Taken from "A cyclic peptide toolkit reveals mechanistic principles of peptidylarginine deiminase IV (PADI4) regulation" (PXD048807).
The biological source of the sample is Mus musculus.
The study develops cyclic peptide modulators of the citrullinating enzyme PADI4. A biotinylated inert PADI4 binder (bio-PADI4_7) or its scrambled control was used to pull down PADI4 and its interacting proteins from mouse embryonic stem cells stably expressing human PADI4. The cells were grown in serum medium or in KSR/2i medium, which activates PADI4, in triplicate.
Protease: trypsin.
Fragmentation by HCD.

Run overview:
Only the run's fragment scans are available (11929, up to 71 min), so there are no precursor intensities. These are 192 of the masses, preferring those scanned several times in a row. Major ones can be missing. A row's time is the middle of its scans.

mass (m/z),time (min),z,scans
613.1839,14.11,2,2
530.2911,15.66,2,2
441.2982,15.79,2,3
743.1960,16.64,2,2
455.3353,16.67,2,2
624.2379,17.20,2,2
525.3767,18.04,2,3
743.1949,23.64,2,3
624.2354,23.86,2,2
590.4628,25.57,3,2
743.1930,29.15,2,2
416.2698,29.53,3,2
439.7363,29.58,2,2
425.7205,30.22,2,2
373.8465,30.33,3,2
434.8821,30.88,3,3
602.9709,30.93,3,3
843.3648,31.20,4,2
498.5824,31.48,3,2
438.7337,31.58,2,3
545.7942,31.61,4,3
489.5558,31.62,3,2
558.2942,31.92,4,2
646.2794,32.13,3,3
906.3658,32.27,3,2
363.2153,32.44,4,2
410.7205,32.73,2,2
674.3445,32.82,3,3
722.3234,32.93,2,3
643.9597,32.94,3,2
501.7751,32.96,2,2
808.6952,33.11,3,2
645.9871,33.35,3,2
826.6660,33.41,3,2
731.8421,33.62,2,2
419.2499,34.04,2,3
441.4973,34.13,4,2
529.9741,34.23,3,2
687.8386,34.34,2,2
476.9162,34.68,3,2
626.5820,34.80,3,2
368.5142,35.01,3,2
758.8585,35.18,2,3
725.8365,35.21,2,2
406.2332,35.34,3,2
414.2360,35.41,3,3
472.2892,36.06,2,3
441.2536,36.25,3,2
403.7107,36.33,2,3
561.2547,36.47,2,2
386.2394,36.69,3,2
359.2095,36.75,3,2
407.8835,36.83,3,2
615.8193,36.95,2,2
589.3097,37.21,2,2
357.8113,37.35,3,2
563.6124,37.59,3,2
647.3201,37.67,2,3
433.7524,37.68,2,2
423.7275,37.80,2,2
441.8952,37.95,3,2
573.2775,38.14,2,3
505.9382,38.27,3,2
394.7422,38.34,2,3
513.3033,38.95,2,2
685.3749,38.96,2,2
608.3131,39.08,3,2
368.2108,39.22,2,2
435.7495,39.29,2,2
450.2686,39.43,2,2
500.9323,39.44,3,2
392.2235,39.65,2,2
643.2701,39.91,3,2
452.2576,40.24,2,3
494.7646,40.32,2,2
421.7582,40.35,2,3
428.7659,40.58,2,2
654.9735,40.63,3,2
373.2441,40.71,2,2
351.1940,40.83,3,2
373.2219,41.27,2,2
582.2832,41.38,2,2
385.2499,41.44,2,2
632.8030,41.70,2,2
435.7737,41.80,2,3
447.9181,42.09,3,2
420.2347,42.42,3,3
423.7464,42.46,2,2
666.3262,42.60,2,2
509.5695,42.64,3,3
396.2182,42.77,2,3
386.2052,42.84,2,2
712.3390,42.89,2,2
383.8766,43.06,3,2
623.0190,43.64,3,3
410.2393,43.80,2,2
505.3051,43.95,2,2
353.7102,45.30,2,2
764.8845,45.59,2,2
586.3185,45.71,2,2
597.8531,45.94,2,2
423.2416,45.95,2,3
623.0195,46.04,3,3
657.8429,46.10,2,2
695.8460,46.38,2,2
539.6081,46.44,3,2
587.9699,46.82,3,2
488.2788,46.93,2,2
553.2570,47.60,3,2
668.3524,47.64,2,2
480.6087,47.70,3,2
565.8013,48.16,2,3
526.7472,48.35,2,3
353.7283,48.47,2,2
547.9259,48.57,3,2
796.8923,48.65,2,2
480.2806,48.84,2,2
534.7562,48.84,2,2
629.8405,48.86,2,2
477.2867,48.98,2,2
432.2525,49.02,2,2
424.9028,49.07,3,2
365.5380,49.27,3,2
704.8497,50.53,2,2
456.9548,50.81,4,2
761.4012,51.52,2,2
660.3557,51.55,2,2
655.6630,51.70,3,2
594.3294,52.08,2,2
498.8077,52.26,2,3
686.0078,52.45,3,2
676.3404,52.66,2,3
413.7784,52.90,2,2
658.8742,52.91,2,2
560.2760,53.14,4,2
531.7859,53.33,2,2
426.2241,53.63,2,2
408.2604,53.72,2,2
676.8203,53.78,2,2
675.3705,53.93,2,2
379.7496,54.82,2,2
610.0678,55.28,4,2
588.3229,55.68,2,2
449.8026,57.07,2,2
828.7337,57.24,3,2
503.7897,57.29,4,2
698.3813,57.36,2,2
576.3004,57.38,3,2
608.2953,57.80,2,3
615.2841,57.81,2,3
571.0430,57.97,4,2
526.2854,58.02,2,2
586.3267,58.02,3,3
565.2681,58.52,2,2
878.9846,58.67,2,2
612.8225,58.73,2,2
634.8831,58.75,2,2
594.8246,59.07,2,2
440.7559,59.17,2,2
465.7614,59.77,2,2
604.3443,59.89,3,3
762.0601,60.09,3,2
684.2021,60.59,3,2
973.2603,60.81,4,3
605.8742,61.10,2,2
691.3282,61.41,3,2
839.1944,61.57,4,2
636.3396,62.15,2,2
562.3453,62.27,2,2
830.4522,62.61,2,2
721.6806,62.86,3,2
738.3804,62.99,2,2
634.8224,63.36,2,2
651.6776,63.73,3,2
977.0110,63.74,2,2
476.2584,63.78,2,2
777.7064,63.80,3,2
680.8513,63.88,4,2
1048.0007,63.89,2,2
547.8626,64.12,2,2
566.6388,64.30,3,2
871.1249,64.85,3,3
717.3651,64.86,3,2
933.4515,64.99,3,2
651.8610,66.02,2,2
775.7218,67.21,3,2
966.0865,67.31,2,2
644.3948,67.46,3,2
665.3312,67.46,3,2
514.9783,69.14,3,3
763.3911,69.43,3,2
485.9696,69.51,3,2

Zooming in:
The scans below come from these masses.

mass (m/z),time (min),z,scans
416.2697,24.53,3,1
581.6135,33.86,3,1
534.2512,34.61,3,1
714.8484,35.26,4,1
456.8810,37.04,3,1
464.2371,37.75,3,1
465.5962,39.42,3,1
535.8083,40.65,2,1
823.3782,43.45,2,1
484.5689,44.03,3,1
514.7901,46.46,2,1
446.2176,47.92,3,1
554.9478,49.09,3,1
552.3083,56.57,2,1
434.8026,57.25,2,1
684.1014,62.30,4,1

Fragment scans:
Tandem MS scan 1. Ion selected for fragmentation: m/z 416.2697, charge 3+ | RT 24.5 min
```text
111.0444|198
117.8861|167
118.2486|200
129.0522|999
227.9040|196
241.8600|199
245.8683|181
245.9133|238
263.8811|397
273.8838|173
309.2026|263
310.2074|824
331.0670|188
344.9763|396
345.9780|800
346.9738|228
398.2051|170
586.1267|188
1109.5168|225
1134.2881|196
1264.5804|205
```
Plausible peptides: unassigned

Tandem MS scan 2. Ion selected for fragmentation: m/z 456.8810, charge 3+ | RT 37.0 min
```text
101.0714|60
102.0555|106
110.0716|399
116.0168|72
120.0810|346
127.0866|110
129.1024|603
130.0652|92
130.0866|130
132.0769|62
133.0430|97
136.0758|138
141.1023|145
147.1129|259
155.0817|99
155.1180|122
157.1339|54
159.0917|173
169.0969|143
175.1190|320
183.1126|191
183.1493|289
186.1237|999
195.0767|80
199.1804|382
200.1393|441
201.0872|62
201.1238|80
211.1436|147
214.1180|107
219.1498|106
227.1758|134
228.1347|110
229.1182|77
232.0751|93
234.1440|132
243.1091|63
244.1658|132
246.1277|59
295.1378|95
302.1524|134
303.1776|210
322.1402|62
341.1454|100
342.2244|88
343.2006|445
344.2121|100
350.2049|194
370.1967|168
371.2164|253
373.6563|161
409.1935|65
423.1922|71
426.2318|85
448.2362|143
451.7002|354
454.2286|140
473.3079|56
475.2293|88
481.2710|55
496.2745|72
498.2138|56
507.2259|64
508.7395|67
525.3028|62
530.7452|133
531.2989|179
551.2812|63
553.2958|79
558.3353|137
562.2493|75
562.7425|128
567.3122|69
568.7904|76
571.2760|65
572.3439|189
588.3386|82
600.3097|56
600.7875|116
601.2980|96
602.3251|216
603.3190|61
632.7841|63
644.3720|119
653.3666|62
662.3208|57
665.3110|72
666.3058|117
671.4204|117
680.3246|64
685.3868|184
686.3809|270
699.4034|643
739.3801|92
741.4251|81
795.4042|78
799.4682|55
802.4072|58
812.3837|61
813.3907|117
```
Plausible peptides:
#1 NLQM[+15.9949]WEEM[+15.9949]KK [90%]
Ions assigned:
m/z 147.1129: y1
m/z 551.2812: y4
m/z 680.3246: y5
m/z 507.2259: y7 2+
m/z 228.1347: b2
m/z 129.1024: y1-H2O
m/z 130.0866: y1-NH3
m/z 662.3208: y5-H2O
m/z 802.4072: y6-CH4SO
m/z 475.2293: y7-CH4SO 2+
m/z 562.2493: y8-H2O 2+
m/z 562.7425: y8-NH3 2+
m/z 200.1393: a2
m/z 101.0714: immonium Q
m/z 102.0555: immonium E
m/z 159.0917: immonium W

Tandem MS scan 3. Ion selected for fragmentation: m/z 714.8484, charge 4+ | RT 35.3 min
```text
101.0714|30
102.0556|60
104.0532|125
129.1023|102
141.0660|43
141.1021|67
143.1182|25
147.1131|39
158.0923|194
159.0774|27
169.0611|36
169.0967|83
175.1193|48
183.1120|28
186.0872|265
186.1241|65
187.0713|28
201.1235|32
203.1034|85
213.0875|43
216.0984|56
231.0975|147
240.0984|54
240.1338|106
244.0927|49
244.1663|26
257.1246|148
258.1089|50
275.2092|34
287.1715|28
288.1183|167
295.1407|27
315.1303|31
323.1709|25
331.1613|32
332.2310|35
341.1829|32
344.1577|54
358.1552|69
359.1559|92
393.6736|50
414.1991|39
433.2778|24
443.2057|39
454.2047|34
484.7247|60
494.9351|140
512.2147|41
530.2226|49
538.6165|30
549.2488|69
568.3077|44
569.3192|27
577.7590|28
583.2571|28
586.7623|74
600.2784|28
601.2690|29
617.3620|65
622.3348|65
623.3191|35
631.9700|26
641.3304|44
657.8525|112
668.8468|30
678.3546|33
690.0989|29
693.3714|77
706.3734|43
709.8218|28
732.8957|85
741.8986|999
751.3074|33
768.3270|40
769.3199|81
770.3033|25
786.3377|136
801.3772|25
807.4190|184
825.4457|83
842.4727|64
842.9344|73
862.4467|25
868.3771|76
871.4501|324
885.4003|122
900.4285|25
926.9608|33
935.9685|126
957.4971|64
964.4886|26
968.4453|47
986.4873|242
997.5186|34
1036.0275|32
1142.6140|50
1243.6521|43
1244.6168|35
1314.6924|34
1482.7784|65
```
Plausible peptides:
#1 NAASQQDAVTEGAMPAATGKDQPPSTGKK [99%]
Ions assigned:
m/z 147.1131: y1
m/z 275.2092: y2
m/z 332.2310: y3
m/z 433.2778: y4
m/z 617.3620: y6
m/z 842.4727: y8
m/z 957.4971: y9
m/z 1142.6140: y11
m/z 1243.6521: y12
m/z 622.3348: y12 2+
m/z 1314.6924: y13
m/z 657.8525: y13 2+
m/z 693.3714: y14 2+
m/z 1482.7784: y15
m/z 741.8986: y15 2+
m/z 494.9351: y15 3+
m/z 807.4190: y16 2+
m/z 538.6165: y16 3+
m/z 842.9344: y17 2+
m/z 871.4501: y18 2+
m/z 935.9685: y19 2+
m/z 986.4873: y20 2+
m/z 1036.0275: y21 2+
m/z 186.0872: b2
m/z 257.1246: b3
m/z 344.1577: b4
m/z 600.2784: b6
m/z 786.3377: b8
m/z 885.4003: b9
m/z 129.1023: y1-H2O
m/z 825.4457: y8-NH3
m/z 732.8957: y15-H2O 2+
m/z 862.4467: y18-H2O 2+
m/z 926.9608: y19-H2O 2+
m/z 169.0611: b2-NH3
m/z 240.0984: b3-NH3
m/z 454.2047: b5-H2O
m/z 768.3270: b8-H2O
m/z 769.3199: b8-NH3
m/z 868.3771: b9-NH3
m/z 968.4453: b10-H2O
m/z 158.0923: a2
m/z 141.0660: AS-H2O internal
m/z 141.1021: PA-CO internal
m/z 159.0774: AS internal
m/z 169.0967: PA internal
m/z 183.1120: VT-H2O internal
m/z 186.1241: GK internal
m/z 187.0713: DA internal
m/z 201.1235: VT internal
m/z 203.1034: TE-CO internal
m/z 213.0875: TE-H2O internal
m/z 216.0984: SQ internal
m/z 231.0975: TE internal
m/z 240.1338: PAA internal
m/z 244.0927: QD internal
m/z 258.1089: EGA internal
m/z 287.1715: TGK internal
m/z 288.1183: TEG internal
m/z 315.1303: QDA internal
m/z 323.1709: QPP internal
m/z 341.1829: PAAT internal
m/z 359.1559: TEGA internal
m/z 414.1991: QDAV internal
m/z 568.3077: PPSTGK internal
m/z 101.0714: immonium Q
m/z 102.0556: immonium E
m/z 104.0532: immonium M

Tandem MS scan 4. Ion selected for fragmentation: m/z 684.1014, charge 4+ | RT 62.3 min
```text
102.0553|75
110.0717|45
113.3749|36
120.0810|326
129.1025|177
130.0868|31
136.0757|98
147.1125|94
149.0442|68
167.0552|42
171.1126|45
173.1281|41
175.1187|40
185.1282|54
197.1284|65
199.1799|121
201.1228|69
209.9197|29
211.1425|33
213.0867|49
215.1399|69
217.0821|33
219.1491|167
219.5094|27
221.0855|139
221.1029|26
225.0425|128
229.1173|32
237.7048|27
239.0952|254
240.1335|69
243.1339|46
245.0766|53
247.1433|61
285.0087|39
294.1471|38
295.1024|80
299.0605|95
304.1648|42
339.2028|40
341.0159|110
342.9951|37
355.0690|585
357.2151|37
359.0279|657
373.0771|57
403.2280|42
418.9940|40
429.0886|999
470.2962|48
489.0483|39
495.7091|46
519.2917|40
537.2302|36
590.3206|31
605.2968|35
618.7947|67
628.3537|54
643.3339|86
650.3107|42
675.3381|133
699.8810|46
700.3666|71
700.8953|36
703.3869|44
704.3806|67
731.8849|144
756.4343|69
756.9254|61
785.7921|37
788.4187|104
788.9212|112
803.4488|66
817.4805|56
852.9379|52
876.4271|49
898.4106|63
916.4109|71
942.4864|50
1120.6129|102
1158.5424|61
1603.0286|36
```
Plausible peptides:
#1 EKVISDEDLELLLDRSDLIDQM[+15.9949]K [99%]
Ions assigned:
m/z 147.1125: y1
m/z 294.1471: y2
m/z 537.2302: y4
m/z 650.3107: y5
m/z 618.7947: y10 2+
m/z 675.3381: y11 2+
m/z 731.8849: y12 2+
m/z 788.4187: y13 2+
m/z 852.9379: y14 2+
m/z 357.2151: b3
m/z 470.2962: b4
m/z 916.4109: b8
m/z 1158.5424: b10
m/z 590.3206: b15 3+
m/z 129.1025: y1-H2O
m/z 130.0868: y1-NH3
m/z 643.3339: y11-CH4SO 2+
m/z 699.8810: y12-CH4SO 2+
m/z 240.1335: b2-H2O
m/z 339.2028: b3-H2O
m/z 898.4106: b8-H2O
m/z 102.0553: a1
m/z 788.9212: y13 2+ isotope

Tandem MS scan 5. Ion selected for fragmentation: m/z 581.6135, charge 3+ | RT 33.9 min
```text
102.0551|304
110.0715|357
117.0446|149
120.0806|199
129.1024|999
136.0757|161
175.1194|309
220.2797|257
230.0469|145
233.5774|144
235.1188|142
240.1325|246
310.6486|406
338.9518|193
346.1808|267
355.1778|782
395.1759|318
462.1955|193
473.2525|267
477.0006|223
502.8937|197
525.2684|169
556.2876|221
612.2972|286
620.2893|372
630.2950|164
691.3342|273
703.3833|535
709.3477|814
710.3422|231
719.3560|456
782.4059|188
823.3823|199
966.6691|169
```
Plausible peptides:
#1 KLC[+57.0215]AM[+15.9949]VAENPSYNTK isolated at M+1 [99%]
Ions assigned:
m/z 525.2684: y4
m/z 612.2972: y5
m/z 709.3477: y6
m/z 355.1778: y6 2+
m/z 823.3823: y7
m/z 473.2525: b4
m/z 620.2893: b5
m/z 310.6486: b5 2+
m/z 719.3560: b6
m/z 129.1024: y1-H2O
m/z 691.3342: y6-H2O
m/z 556.2876: b5-CH4SO
m/z 462.1955: NPSY internal
m/z 102.0551: immonium E
m/z 136.0757: immonium Y

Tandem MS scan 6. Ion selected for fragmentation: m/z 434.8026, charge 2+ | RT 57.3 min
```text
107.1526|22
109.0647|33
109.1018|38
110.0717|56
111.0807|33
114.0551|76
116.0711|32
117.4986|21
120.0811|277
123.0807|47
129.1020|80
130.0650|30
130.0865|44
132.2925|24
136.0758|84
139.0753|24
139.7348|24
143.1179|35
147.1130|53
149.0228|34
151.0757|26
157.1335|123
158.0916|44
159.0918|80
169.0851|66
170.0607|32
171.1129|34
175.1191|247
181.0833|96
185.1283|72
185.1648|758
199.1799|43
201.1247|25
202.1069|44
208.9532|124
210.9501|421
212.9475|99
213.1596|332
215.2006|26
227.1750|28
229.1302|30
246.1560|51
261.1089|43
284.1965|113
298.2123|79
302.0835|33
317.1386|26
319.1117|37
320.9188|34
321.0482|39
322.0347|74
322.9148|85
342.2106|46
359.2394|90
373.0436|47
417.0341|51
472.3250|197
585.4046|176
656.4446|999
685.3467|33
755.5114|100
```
Plausible peptides:
#1 LVALLLAR [99%]
Ions assigned:
m/z 175.1191: y1
m/z 246.1560: y2
m/z 359.2394: y3
m/z 472.3250: y4
m/z 585.4046: y5
m/z 656.4446: y6
m/z 755.5114: y7
m/z 213.1596: b2
m/z 284.1965: b3
m/z 158.0916: y1-NH3
m/z 229.1302: y2-NH3
m/z 342.2106: y3-NH3
m/z 185.1648: a2
m/z 143.1179: VA-CO internal
m/z 157.1335: AL-CO internal
m/z 171.1129: VA internal
m/z 185.1283: AL internal
m/z 199.1799: LL-CO internal
m/z 227.1750: LL internal
m/z 298.2123: ALL internal

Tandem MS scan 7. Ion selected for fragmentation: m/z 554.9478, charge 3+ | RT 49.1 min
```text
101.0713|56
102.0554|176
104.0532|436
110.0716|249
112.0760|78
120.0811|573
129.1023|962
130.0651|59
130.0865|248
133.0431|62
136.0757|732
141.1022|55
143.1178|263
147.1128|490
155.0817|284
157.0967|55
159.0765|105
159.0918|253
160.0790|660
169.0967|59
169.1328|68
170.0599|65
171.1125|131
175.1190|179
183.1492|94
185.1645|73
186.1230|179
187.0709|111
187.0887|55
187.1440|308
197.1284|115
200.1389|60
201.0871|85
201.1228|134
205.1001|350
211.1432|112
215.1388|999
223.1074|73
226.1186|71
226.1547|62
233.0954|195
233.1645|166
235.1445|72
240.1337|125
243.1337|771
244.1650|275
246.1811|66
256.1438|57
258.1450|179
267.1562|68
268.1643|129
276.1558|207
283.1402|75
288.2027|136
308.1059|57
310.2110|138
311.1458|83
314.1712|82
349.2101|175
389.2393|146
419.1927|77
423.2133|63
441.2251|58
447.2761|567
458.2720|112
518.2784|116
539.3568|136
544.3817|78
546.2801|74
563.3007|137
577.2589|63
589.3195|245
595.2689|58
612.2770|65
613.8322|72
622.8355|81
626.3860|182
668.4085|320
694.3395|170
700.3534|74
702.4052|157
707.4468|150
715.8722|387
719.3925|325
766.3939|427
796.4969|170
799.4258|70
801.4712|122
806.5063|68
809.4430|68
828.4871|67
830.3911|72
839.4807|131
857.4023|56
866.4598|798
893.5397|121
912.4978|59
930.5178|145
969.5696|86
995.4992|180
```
Plausible peptides:
#1 MTGEEGKEVIAEIEK [99%]
Ions assigned:
m/z 147.1128: y1
m/z 276.1558: y2
m/z 389.2393: y3
m/z 518.2784: y4
m/z 589.3195: y5
m/z 702.4052: y6
m/z 801.4712: y7
m/z 930.5178: y8
m/z 622.8355: y11 2+
m/z 715.8722: y13 2+
m/z 766.3939: y14 2+
m/z 233.0954: b2
m/z 694.3395: b13 2+
m/z 129.1023: y1-H2O
m/z 130.0865: y1-NH3
m/z 258.1450: y2-H2O
m/z 912.4978: y8-H2O
m/z 613.8322: y11-H2O 2+
m/z 205.1001: a2
m/z 314.1712: IAE internal
m/z 102.0554: immonium E
m/z 104.0532: immonium M

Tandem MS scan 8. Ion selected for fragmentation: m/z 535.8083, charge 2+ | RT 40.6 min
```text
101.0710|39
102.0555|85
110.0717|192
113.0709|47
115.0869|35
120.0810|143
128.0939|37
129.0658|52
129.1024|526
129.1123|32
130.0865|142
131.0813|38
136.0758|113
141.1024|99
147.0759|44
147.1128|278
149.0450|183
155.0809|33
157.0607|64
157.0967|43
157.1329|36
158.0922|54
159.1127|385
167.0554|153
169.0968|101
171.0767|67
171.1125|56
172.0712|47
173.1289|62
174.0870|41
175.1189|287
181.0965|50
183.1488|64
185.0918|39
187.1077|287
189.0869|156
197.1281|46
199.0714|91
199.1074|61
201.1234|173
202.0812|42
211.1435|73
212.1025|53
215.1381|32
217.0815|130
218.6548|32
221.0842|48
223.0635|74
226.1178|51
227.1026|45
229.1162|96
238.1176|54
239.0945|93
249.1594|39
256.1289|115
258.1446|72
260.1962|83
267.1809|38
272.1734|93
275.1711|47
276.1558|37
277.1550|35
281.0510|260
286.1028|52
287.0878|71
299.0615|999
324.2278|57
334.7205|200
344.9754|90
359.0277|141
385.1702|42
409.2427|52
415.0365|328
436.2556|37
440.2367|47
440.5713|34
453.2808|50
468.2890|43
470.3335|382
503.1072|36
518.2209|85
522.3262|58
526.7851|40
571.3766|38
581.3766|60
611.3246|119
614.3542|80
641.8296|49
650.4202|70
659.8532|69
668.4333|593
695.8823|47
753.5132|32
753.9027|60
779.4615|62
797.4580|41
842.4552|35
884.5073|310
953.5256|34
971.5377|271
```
Plausible peptides:
#1 VSSEPTPLLK [99%]
Ions assigned:
m/z 147.1128: y1
m/z 260.1962: y2
m/z 470.3335: y4
m/z 571.3766: y5
m/z 668.4333: y6
m/z 334.7205: y6 2+
m/z 884.5073: y8
m/z 971.5377: y9
m/z 187.1077: b2
m/z 129.1024: y1-H2O
m/z 130.0865: y1-NH3
m/z 650.4202: y6-H2O
m/z 779.4615: y7-H2O
m/z 953.5256: y9-H2O
m/z 169.0968: b2-H2O
m/z 256.1289: b3-H2O
m/z 385.1702: b4-H2O
m/z 159.1127: a2
m/z 324.2278: PLL internal
m/z 409.2427: PTPL internal
m/z 522.3262: PTPLL internal
m/z 102.0555: immonium E

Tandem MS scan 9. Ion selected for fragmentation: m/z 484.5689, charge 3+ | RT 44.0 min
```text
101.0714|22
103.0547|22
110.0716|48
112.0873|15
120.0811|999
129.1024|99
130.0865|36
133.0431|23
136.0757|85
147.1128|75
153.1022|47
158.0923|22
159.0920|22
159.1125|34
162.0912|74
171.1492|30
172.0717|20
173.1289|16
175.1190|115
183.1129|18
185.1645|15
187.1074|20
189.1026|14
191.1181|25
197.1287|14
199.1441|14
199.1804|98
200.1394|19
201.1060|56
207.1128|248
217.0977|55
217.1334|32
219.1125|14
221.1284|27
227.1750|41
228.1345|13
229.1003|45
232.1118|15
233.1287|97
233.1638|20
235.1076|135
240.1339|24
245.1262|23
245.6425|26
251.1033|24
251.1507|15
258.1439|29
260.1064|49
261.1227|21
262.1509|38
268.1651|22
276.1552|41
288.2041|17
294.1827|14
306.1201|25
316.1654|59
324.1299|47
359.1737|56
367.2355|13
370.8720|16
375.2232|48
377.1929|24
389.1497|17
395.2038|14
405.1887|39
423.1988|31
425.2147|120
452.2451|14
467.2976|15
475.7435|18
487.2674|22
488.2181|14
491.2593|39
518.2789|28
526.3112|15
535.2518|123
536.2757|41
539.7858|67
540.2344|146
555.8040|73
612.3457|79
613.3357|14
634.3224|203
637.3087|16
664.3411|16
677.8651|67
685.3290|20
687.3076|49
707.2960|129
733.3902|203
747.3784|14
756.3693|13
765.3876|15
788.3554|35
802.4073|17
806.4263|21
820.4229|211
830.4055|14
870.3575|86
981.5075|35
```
Plausible peptides:
#1 EGHVLQTFDYSR [99%]
Ions assigned:
m/z 175.1190: y1
m/z 262.1509: y2
m/z 425.2147: y3
m/z 687.3076: y5
m/z 788.3554: y6
m/z 324.1299: b3
m/z 423.1988: b4
m/z 664.3411: b6
m/z 765.3876: b7
m/z 158.0923: y1-NH3
m/z 245.1262: y2-NH3
m/z 306.1201: b3-H2O
m/z 405.1887: b4-H2O
m/z 747.3784: b7-H2O
m/z 395.2038: a4
m/z 101.0714: immonium Q
m/z 110.0716: immonium H
m/z 112.0873: immonium R-NH3
m/z 120.0811: immonium F
m/z 136.0757: immonium Y

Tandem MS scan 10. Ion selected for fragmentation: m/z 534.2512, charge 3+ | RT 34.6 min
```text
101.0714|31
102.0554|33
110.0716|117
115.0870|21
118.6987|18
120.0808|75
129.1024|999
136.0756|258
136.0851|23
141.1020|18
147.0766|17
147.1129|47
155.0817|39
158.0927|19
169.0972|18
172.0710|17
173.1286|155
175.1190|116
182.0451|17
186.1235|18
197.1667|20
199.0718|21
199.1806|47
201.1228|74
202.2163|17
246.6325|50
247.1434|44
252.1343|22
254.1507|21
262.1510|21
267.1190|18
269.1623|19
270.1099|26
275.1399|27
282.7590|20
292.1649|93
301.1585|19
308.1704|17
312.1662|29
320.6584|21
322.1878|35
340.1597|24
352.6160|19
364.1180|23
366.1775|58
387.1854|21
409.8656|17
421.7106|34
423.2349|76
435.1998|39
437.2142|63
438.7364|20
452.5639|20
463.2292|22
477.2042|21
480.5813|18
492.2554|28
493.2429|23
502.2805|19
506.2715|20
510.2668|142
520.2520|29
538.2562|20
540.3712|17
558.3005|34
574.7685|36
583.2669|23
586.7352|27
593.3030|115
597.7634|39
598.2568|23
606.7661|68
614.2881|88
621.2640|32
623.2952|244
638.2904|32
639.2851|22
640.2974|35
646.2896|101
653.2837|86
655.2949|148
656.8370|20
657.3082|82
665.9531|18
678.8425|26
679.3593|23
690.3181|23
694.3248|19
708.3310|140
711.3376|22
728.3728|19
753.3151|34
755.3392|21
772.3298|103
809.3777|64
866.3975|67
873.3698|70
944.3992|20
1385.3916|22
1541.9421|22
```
Plausible peptides:
#1 YKPPGNATDM[+15.9949]STFR [99%]
Ions assigned:
m/z 175.1190: y1
m/z 322.1878: y2
m/z 423.2349: y3
m/z 510.2668: y4
m/z 657.3082: y5
m/z 772.3298: y6
m/z 873.3698: y7
m/z 606.7661: y11 2+
m/z 655.2949: y12 2+
m/z 292.1649: b2
m/z 728.3728: b7
m/z 158.0927: y1-NH3
m/z 492.2554: y4-H2O
m/z 493.2429: y4-NH3
m/z 246.6325: y4-H2O 2+
m/z 593.3030: y5-CH4SO
m/z 639.2851: y5-H2O
m/z 708.3310: y6-CH4SO
m/z 809.3777: y7-CH4SO
m/z 574.7685: y11-CH4SO 2+
m/z 597.7634: y11-H2O 2+
m/z 598.2568: y11-NH3 2+
m/z 623.2952: y12-CH4SO 2+
m/z 646.2896: y12-H2O 2+
m/z 275.1399: b2-NH3
m/z 320.6584: b6-NH3 2+
m/z 711.3376: b7-NH3
m/z 252.1343: PPG internal
m/z 340.1597: PGNA internal
m/z 364.1180: TDM[+15.9949] internal
m/z 366.1775: PPGN internal
m/z 437.2142: PPGNA internal
m/z 120.0808: immonium F
m/z 136.0756: immonium Y

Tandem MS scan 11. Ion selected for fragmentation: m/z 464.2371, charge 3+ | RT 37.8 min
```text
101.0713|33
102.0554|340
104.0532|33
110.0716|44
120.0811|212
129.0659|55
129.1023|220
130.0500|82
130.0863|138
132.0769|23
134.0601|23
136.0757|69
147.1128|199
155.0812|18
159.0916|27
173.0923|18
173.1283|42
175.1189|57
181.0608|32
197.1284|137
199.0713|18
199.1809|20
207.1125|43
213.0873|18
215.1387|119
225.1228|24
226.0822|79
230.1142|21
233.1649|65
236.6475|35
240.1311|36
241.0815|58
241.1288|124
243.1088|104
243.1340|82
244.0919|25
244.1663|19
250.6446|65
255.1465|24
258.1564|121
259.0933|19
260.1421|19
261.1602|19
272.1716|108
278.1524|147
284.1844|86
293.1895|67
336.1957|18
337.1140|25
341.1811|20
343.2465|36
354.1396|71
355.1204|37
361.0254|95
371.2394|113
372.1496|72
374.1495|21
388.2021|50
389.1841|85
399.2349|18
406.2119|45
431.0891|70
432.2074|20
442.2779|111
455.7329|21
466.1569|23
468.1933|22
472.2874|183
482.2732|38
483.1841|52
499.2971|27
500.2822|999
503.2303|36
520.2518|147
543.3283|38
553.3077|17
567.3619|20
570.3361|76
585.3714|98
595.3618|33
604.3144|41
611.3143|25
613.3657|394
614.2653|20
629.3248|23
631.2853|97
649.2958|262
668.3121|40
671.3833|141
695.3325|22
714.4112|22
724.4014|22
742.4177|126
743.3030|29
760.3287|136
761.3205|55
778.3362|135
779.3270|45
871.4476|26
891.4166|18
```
Plausible peptides:
#1 TRLELEENQMK [99%]
Ions assigned:
m/z 147.1128: y1
m/z 278.1524: y2
m/z 406.2119: y3
m/z 520.2518: y4
m/z 649.2958: y5
m/z 778.3362: y6
m/z 891.4166: y7
m/z 258.1564: b2
m/z 371.2394: b3
m/z 500.2822: b4
m/z 250.6446: b4 2+
m/z 613.3657: b5
m/z 871.4476: b7
m/z 129.1023: y1-H2O
m/z 130.0863: y1-NH3
m/z 260.1421: y2-H2O
m/z 388.2021: y3-H2O
m/z 389.1841: y3-NH3
m/z 503.2303: y4-NH3
m/z 631.2853: y5-H2O
m/z 760.3287: y6-H2O
m/z 761.3205: y6-NH3
m/z 241.1288: b2-NH3
m/z 482.2732: b4-H2O
m/z 595.3618: b5-H2O
m/z 724.4014: b6-H2O
m/z 343.2465: a3
m/z 472.2874: a4
m/z 585.3714: a5
m/z 215.1387: LE-CO internal
m/z 225.1228: LE-H2O internal
m/z 226.0822: EN-H2O internal
m/z 241.0815: EE-H2O internal
m/z 243.1088: NQ internal
m/z 243.1340: LE internal
m/z 244.0919: EN internal
m/z 259.0933: EE internal
m/z 354.1396: ENQ-H2O internal
m/z 372.1496: ENQ internal
m/z 374.1495: NQM internal
m/z 399.2349: RLE internal
m/z 101.0713: immonium Q
m/z 102.0554: immonium E
m/z 104.0532: immonium M

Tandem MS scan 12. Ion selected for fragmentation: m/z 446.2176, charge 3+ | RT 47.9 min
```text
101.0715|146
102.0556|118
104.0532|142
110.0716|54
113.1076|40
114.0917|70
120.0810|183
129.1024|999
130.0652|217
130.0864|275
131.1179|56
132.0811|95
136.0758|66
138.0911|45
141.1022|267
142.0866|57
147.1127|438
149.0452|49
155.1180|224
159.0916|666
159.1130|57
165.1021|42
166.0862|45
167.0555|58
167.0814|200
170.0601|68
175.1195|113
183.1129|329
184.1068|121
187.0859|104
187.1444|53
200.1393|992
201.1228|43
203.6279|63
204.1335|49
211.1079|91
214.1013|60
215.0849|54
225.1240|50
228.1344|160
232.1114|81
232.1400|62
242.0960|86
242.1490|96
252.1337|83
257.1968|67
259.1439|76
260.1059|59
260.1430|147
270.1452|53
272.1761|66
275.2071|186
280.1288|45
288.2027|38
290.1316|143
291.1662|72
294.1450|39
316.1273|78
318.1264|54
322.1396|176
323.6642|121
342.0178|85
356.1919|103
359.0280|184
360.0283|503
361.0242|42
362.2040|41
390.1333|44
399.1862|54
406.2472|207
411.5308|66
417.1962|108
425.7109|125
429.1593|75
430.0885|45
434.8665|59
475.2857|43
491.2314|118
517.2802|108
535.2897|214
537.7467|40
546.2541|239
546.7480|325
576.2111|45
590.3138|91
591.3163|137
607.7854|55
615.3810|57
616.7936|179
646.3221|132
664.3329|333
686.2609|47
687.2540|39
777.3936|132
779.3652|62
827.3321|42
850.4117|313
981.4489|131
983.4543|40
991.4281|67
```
Relative to scan 2, this peptide measures about 31.99 Da lighter. The peaks in common include scan 2's b2 and y1. Moved by the same mass, divided by the ion's charge: scan 2's y7 2+ to 491.2314.
Plausible peptides:
#1 NLQMWEEMKK [99%]
Ions assigned:
m/z 147.1127: y1
m/z 275.2071: y2
m/z 406.2472: y3
m/z 203.6279: y3 2+
m/z 535.2897: y4
m/z 664.3329: y5
m/z 850.4117: y6
m/z 425.7109: y6 2+
m/z 981.4489: y7
m/z 491.2314: y7 2+
m/z 228.1344: b2
m/z 356.1919: b3
m/z 129.1024: y1-H2O
m/z 130.0864: y1-NH3
m/z 257.1968: y2-H2O
m/z 517.2802: y4-H2O
m/z 259.1439: y4-H2O 2+
m/z 646.3221: y5-H2O
m/z 323.6642: y5-H2O 2+
m/z 417.1962: y6-NH3 2+
m/z 546.2541: y8-H2O 2+
m/z 546.7480: y8-NH3 2+
m/z 211.1079: b2-NH3
m/z 200.1393: a2
m/z 232.1114: QM-CO internal
m/z 242.1490: LQ internal
m/z 260.1059: QM internal
m/z 260.1430: MK internal
m/z 290.1316: MW-CO internal
m/z 316.1273: WE internal
m/z 318.1264: MW internal
m/z 390.1333: EEM internal
m/z 576.2111: MWEE internal
m/z 101.0715: immonium Q
m/z 102.0556: immonium E
m/z 104.0532: immonium M
m/z 159.0916: immonium W
Probable co-eluting peptide: IWDLASGK, 2+, precursor 445.24. Ions: y2 204.1335, y3 291.1662, y4 362.2040, y5 475.2857, y6 590.3138

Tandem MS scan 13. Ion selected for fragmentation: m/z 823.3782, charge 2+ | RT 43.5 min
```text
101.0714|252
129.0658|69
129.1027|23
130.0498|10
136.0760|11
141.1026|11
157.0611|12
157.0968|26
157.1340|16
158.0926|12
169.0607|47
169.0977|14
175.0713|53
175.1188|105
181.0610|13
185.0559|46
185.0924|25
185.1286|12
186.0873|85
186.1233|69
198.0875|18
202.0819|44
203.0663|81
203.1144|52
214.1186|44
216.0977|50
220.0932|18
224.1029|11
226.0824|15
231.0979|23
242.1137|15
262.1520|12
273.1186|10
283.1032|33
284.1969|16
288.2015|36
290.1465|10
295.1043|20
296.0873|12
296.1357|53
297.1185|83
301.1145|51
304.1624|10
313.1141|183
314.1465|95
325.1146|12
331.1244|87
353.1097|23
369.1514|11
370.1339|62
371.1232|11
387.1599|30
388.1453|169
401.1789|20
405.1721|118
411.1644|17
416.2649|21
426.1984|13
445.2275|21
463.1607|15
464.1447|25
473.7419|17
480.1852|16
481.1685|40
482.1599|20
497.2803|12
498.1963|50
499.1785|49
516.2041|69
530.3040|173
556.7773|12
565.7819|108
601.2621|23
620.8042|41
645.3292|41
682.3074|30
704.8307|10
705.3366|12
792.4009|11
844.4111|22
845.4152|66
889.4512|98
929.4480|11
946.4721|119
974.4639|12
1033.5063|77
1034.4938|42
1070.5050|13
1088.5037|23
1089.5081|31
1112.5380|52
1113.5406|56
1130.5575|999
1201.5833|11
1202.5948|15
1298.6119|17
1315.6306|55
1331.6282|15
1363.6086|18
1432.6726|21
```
Plausible peptides:
#1 DSQGQPSGPFDNQIR [99%]
Ions assigned:
m/z 175.1188: y1
m/z 288.2015: y2
m/z 416.2649: y3
m/z 530.3040: y4
m/z 645.3292: y5
m/z 792.4009: y6
m/z 889.4512: y7
m/z 445.2275: y7 2+
m/z 946.4721: y8
m/z 473.7419: y8 2+
m/z 1033.5063: y9
m/z 1130.5575: y10
m/z 565.7819: y10 2+
m/z 1315.6306: y12
m/z 203.0663: b2
m/z 331.1244: b3
m/z 388.1453: b4
m/z 516.2041: b5
m/z 158.0926: y1-NH3
m/z 929.4480: y8-NH3
m/z 1112.5380: y10-H2O
m/z 1113.5406: y10-NH3
m/z 556.7773: y10-H2O 2+
m/z 620.8042: y11-H2O 2+
m/z 1298.6119: y12-NH3
m/z 185.0559: b2-H2O
m/z 313.1141: b3-H2O
m/z 370.1339: b4-H2O
m/z 371.1232: b4-NH3
m/z 498.1963: b5-H2O
m/z 499.1785: b5-NH3
m/z 175.0713: a2
m/z 157.0968: PS-CO internal
m/z 185.0924: PS internal
m/z 186.0873: QG internal
m/z 198.0875: SQ-H2O internal
m/z 216.0977: SQ internal
m/z 224.1029: PSG-H2O internal
m/z 242.1137: PSG internal
m/z 273.1186: SQG internal
m/z 314.1465: QGQ internal
m/z 401.1789: SQGQ internal
m/z 601.2621: PSGPFD internal
m/z 101.0714: immonium Q

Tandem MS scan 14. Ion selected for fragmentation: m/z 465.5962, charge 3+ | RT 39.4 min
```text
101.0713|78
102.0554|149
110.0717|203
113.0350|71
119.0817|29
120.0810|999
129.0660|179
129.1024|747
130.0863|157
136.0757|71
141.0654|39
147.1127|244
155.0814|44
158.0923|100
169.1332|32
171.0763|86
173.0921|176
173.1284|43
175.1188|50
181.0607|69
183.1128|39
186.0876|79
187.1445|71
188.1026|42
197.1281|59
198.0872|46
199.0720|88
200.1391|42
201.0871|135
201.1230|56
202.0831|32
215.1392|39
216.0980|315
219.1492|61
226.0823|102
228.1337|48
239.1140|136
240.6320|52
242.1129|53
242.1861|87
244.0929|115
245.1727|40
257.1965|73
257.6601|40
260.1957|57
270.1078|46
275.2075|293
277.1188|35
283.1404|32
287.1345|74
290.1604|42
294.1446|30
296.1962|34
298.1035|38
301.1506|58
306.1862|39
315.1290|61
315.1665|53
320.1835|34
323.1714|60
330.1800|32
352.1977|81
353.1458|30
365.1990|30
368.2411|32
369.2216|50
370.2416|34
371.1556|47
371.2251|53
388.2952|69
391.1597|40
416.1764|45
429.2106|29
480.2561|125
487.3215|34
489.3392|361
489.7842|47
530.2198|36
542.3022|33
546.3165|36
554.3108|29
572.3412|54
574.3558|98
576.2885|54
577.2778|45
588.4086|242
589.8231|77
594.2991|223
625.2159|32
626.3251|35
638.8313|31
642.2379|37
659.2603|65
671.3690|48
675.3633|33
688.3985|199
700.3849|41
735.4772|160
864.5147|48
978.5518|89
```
Plausible peptides:
#1 HTLQNINSVQLK [99%]
Ions assigned:
m/z 147.1127: y1
m/z 260.1957: y2
m/z 487.3215: y4
m/z 574.3558: y5
m/z 688.3985: y6
m/z 239.1140: b2
m/z 352.1977: b3
m/z 480.2561: b4
m/z 240.6320: b4 2+
m/z 594.2991: b5
m/z 129.1024: y1-H2O
m/z 130.0863: y1-NH3
m/z 242.1861: y2-H2O
m/z 370.2416: y3-H2O
m/z 371.2251: y3-NH3
m/z 671.3690: y6-NH3
m/z 576.2885: b5-H2O
m/z 577.2778: b5-NH3
m/z 101.0713: immonium Q
m/z 110.0717: immonium H

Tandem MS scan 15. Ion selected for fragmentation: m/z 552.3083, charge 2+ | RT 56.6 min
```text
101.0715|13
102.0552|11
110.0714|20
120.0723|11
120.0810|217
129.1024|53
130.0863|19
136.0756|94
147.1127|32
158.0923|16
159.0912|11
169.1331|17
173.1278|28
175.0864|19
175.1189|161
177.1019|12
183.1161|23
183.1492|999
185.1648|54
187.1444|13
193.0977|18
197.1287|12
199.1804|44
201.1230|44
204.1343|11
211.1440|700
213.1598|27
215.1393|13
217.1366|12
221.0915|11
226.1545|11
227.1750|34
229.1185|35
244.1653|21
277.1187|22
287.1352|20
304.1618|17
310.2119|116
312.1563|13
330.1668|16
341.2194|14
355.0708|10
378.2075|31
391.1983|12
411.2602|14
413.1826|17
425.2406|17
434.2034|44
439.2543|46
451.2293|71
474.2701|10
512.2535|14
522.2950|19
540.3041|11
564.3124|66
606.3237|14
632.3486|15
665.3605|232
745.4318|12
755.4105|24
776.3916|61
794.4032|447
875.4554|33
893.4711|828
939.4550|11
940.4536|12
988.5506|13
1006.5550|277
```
Plausible peptides:
#1 PLVETIFER [90%]
#2 IPLSEEFLR [5%]
Ions assigned (top candidate):
m/z 175.1189: y1
m/z 304.1618: y2
m/z 451.2293: y3
m/z 564.3124: y4
m/z 665.3605: y5
m/z 794.4032: y6
m/z 893.4711: y7
m/z 1006.5550: y8
m/z 211.1440: b2
m/z 310.2119: b3
m/z 439.2543: b4
m/z 540.3041: b5
m/z 158.0923: y1-NH3
m/z 287.1352: y2-NH3
m/z 434.2034: y3-NH3
m/z 776.3916: y6-H2O
m/z 875.4554: y7-H2O
m/z 988.5506: y8-H2O
m/z 522.2950: b5-H2O
m/z 183.1492: a2
m/z 411.2602: a4
m/z 185.1648: LV-CO internal
m/z 187.1444: TI-CO internal
m/z 197.1287: TI-H2O internal
m/z 201.1230: VE-CO internal
m/z 213.1598: LV internal
m/z 215.1393: TI internal
m/z 229.1185: VE internal
m/z 277.1187: FE internal
m/z 312.1563: VET-H2O internal
m/z 330.1668: VET internal
m/z 102.0552: immonium E
m/z 120.0810: immonium F

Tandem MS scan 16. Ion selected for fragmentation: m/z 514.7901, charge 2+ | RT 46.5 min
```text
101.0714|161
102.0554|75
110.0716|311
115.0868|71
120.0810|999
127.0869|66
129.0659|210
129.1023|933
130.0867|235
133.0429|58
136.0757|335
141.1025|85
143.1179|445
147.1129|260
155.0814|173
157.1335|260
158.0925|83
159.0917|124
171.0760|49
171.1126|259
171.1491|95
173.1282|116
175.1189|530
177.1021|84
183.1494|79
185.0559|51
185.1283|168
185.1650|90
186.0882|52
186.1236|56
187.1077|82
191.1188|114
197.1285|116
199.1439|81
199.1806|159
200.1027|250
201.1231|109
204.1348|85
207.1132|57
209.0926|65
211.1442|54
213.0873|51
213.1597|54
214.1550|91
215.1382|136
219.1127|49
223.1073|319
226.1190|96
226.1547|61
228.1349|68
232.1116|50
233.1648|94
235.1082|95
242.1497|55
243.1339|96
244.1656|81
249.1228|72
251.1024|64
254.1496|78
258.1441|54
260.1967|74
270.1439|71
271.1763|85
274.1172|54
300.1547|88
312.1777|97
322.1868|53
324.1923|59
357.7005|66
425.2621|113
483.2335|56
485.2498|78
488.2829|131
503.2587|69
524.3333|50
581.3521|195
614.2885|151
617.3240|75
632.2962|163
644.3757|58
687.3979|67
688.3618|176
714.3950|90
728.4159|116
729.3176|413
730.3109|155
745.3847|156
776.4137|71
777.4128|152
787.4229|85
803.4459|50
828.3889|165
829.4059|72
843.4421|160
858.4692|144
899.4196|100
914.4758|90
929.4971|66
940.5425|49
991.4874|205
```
Plausible peptides:
#1 VALLEDVNR [99%]
Ions assigned:
m/z 175.1189: y1
m/z 503.2587: y4
m/z 632.2962: y5
m/z 745.3847: y6
m/z 858.4692: y7
m/z 929.4971: y8
m/z 171.1126: b2
m/z 158.0925: y1-NH3
m/z 485.2498: y4-H2O
m/z 614.2885: y5-H2O
m/z 143.1179: a2
m/z 102.0554: immonium E

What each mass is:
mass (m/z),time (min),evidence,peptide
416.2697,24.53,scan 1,no label
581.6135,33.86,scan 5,KLC[+57.0215]AM[+15.9949]VAENPSYNTK isolated at M+1
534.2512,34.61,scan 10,YKPPGNATDM[+15.9949]STFR
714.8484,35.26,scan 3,NAASQQDAVTEGAMPAATGKDQPPSTGKK
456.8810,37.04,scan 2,NLQM[+15.9949]WEEM[+15.9949]KK
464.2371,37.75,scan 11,TRLELEENQMK
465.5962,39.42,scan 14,HTLQNINSVQLK
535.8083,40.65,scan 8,VSSEPTPLLK
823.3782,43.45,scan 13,DSQGQPSGPFDNQIR
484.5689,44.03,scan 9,EGHVLQTFDYSR
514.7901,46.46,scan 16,VALLEDVNR
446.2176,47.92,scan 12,NLQMWEEMKK
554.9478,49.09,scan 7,MTGEEGKEVIAEIEK
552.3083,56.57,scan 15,PLVETIFER
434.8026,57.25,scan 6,LVALLLAR
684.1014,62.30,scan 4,EKVISDEDLELLLDRSDLIDQM[+15.9949]K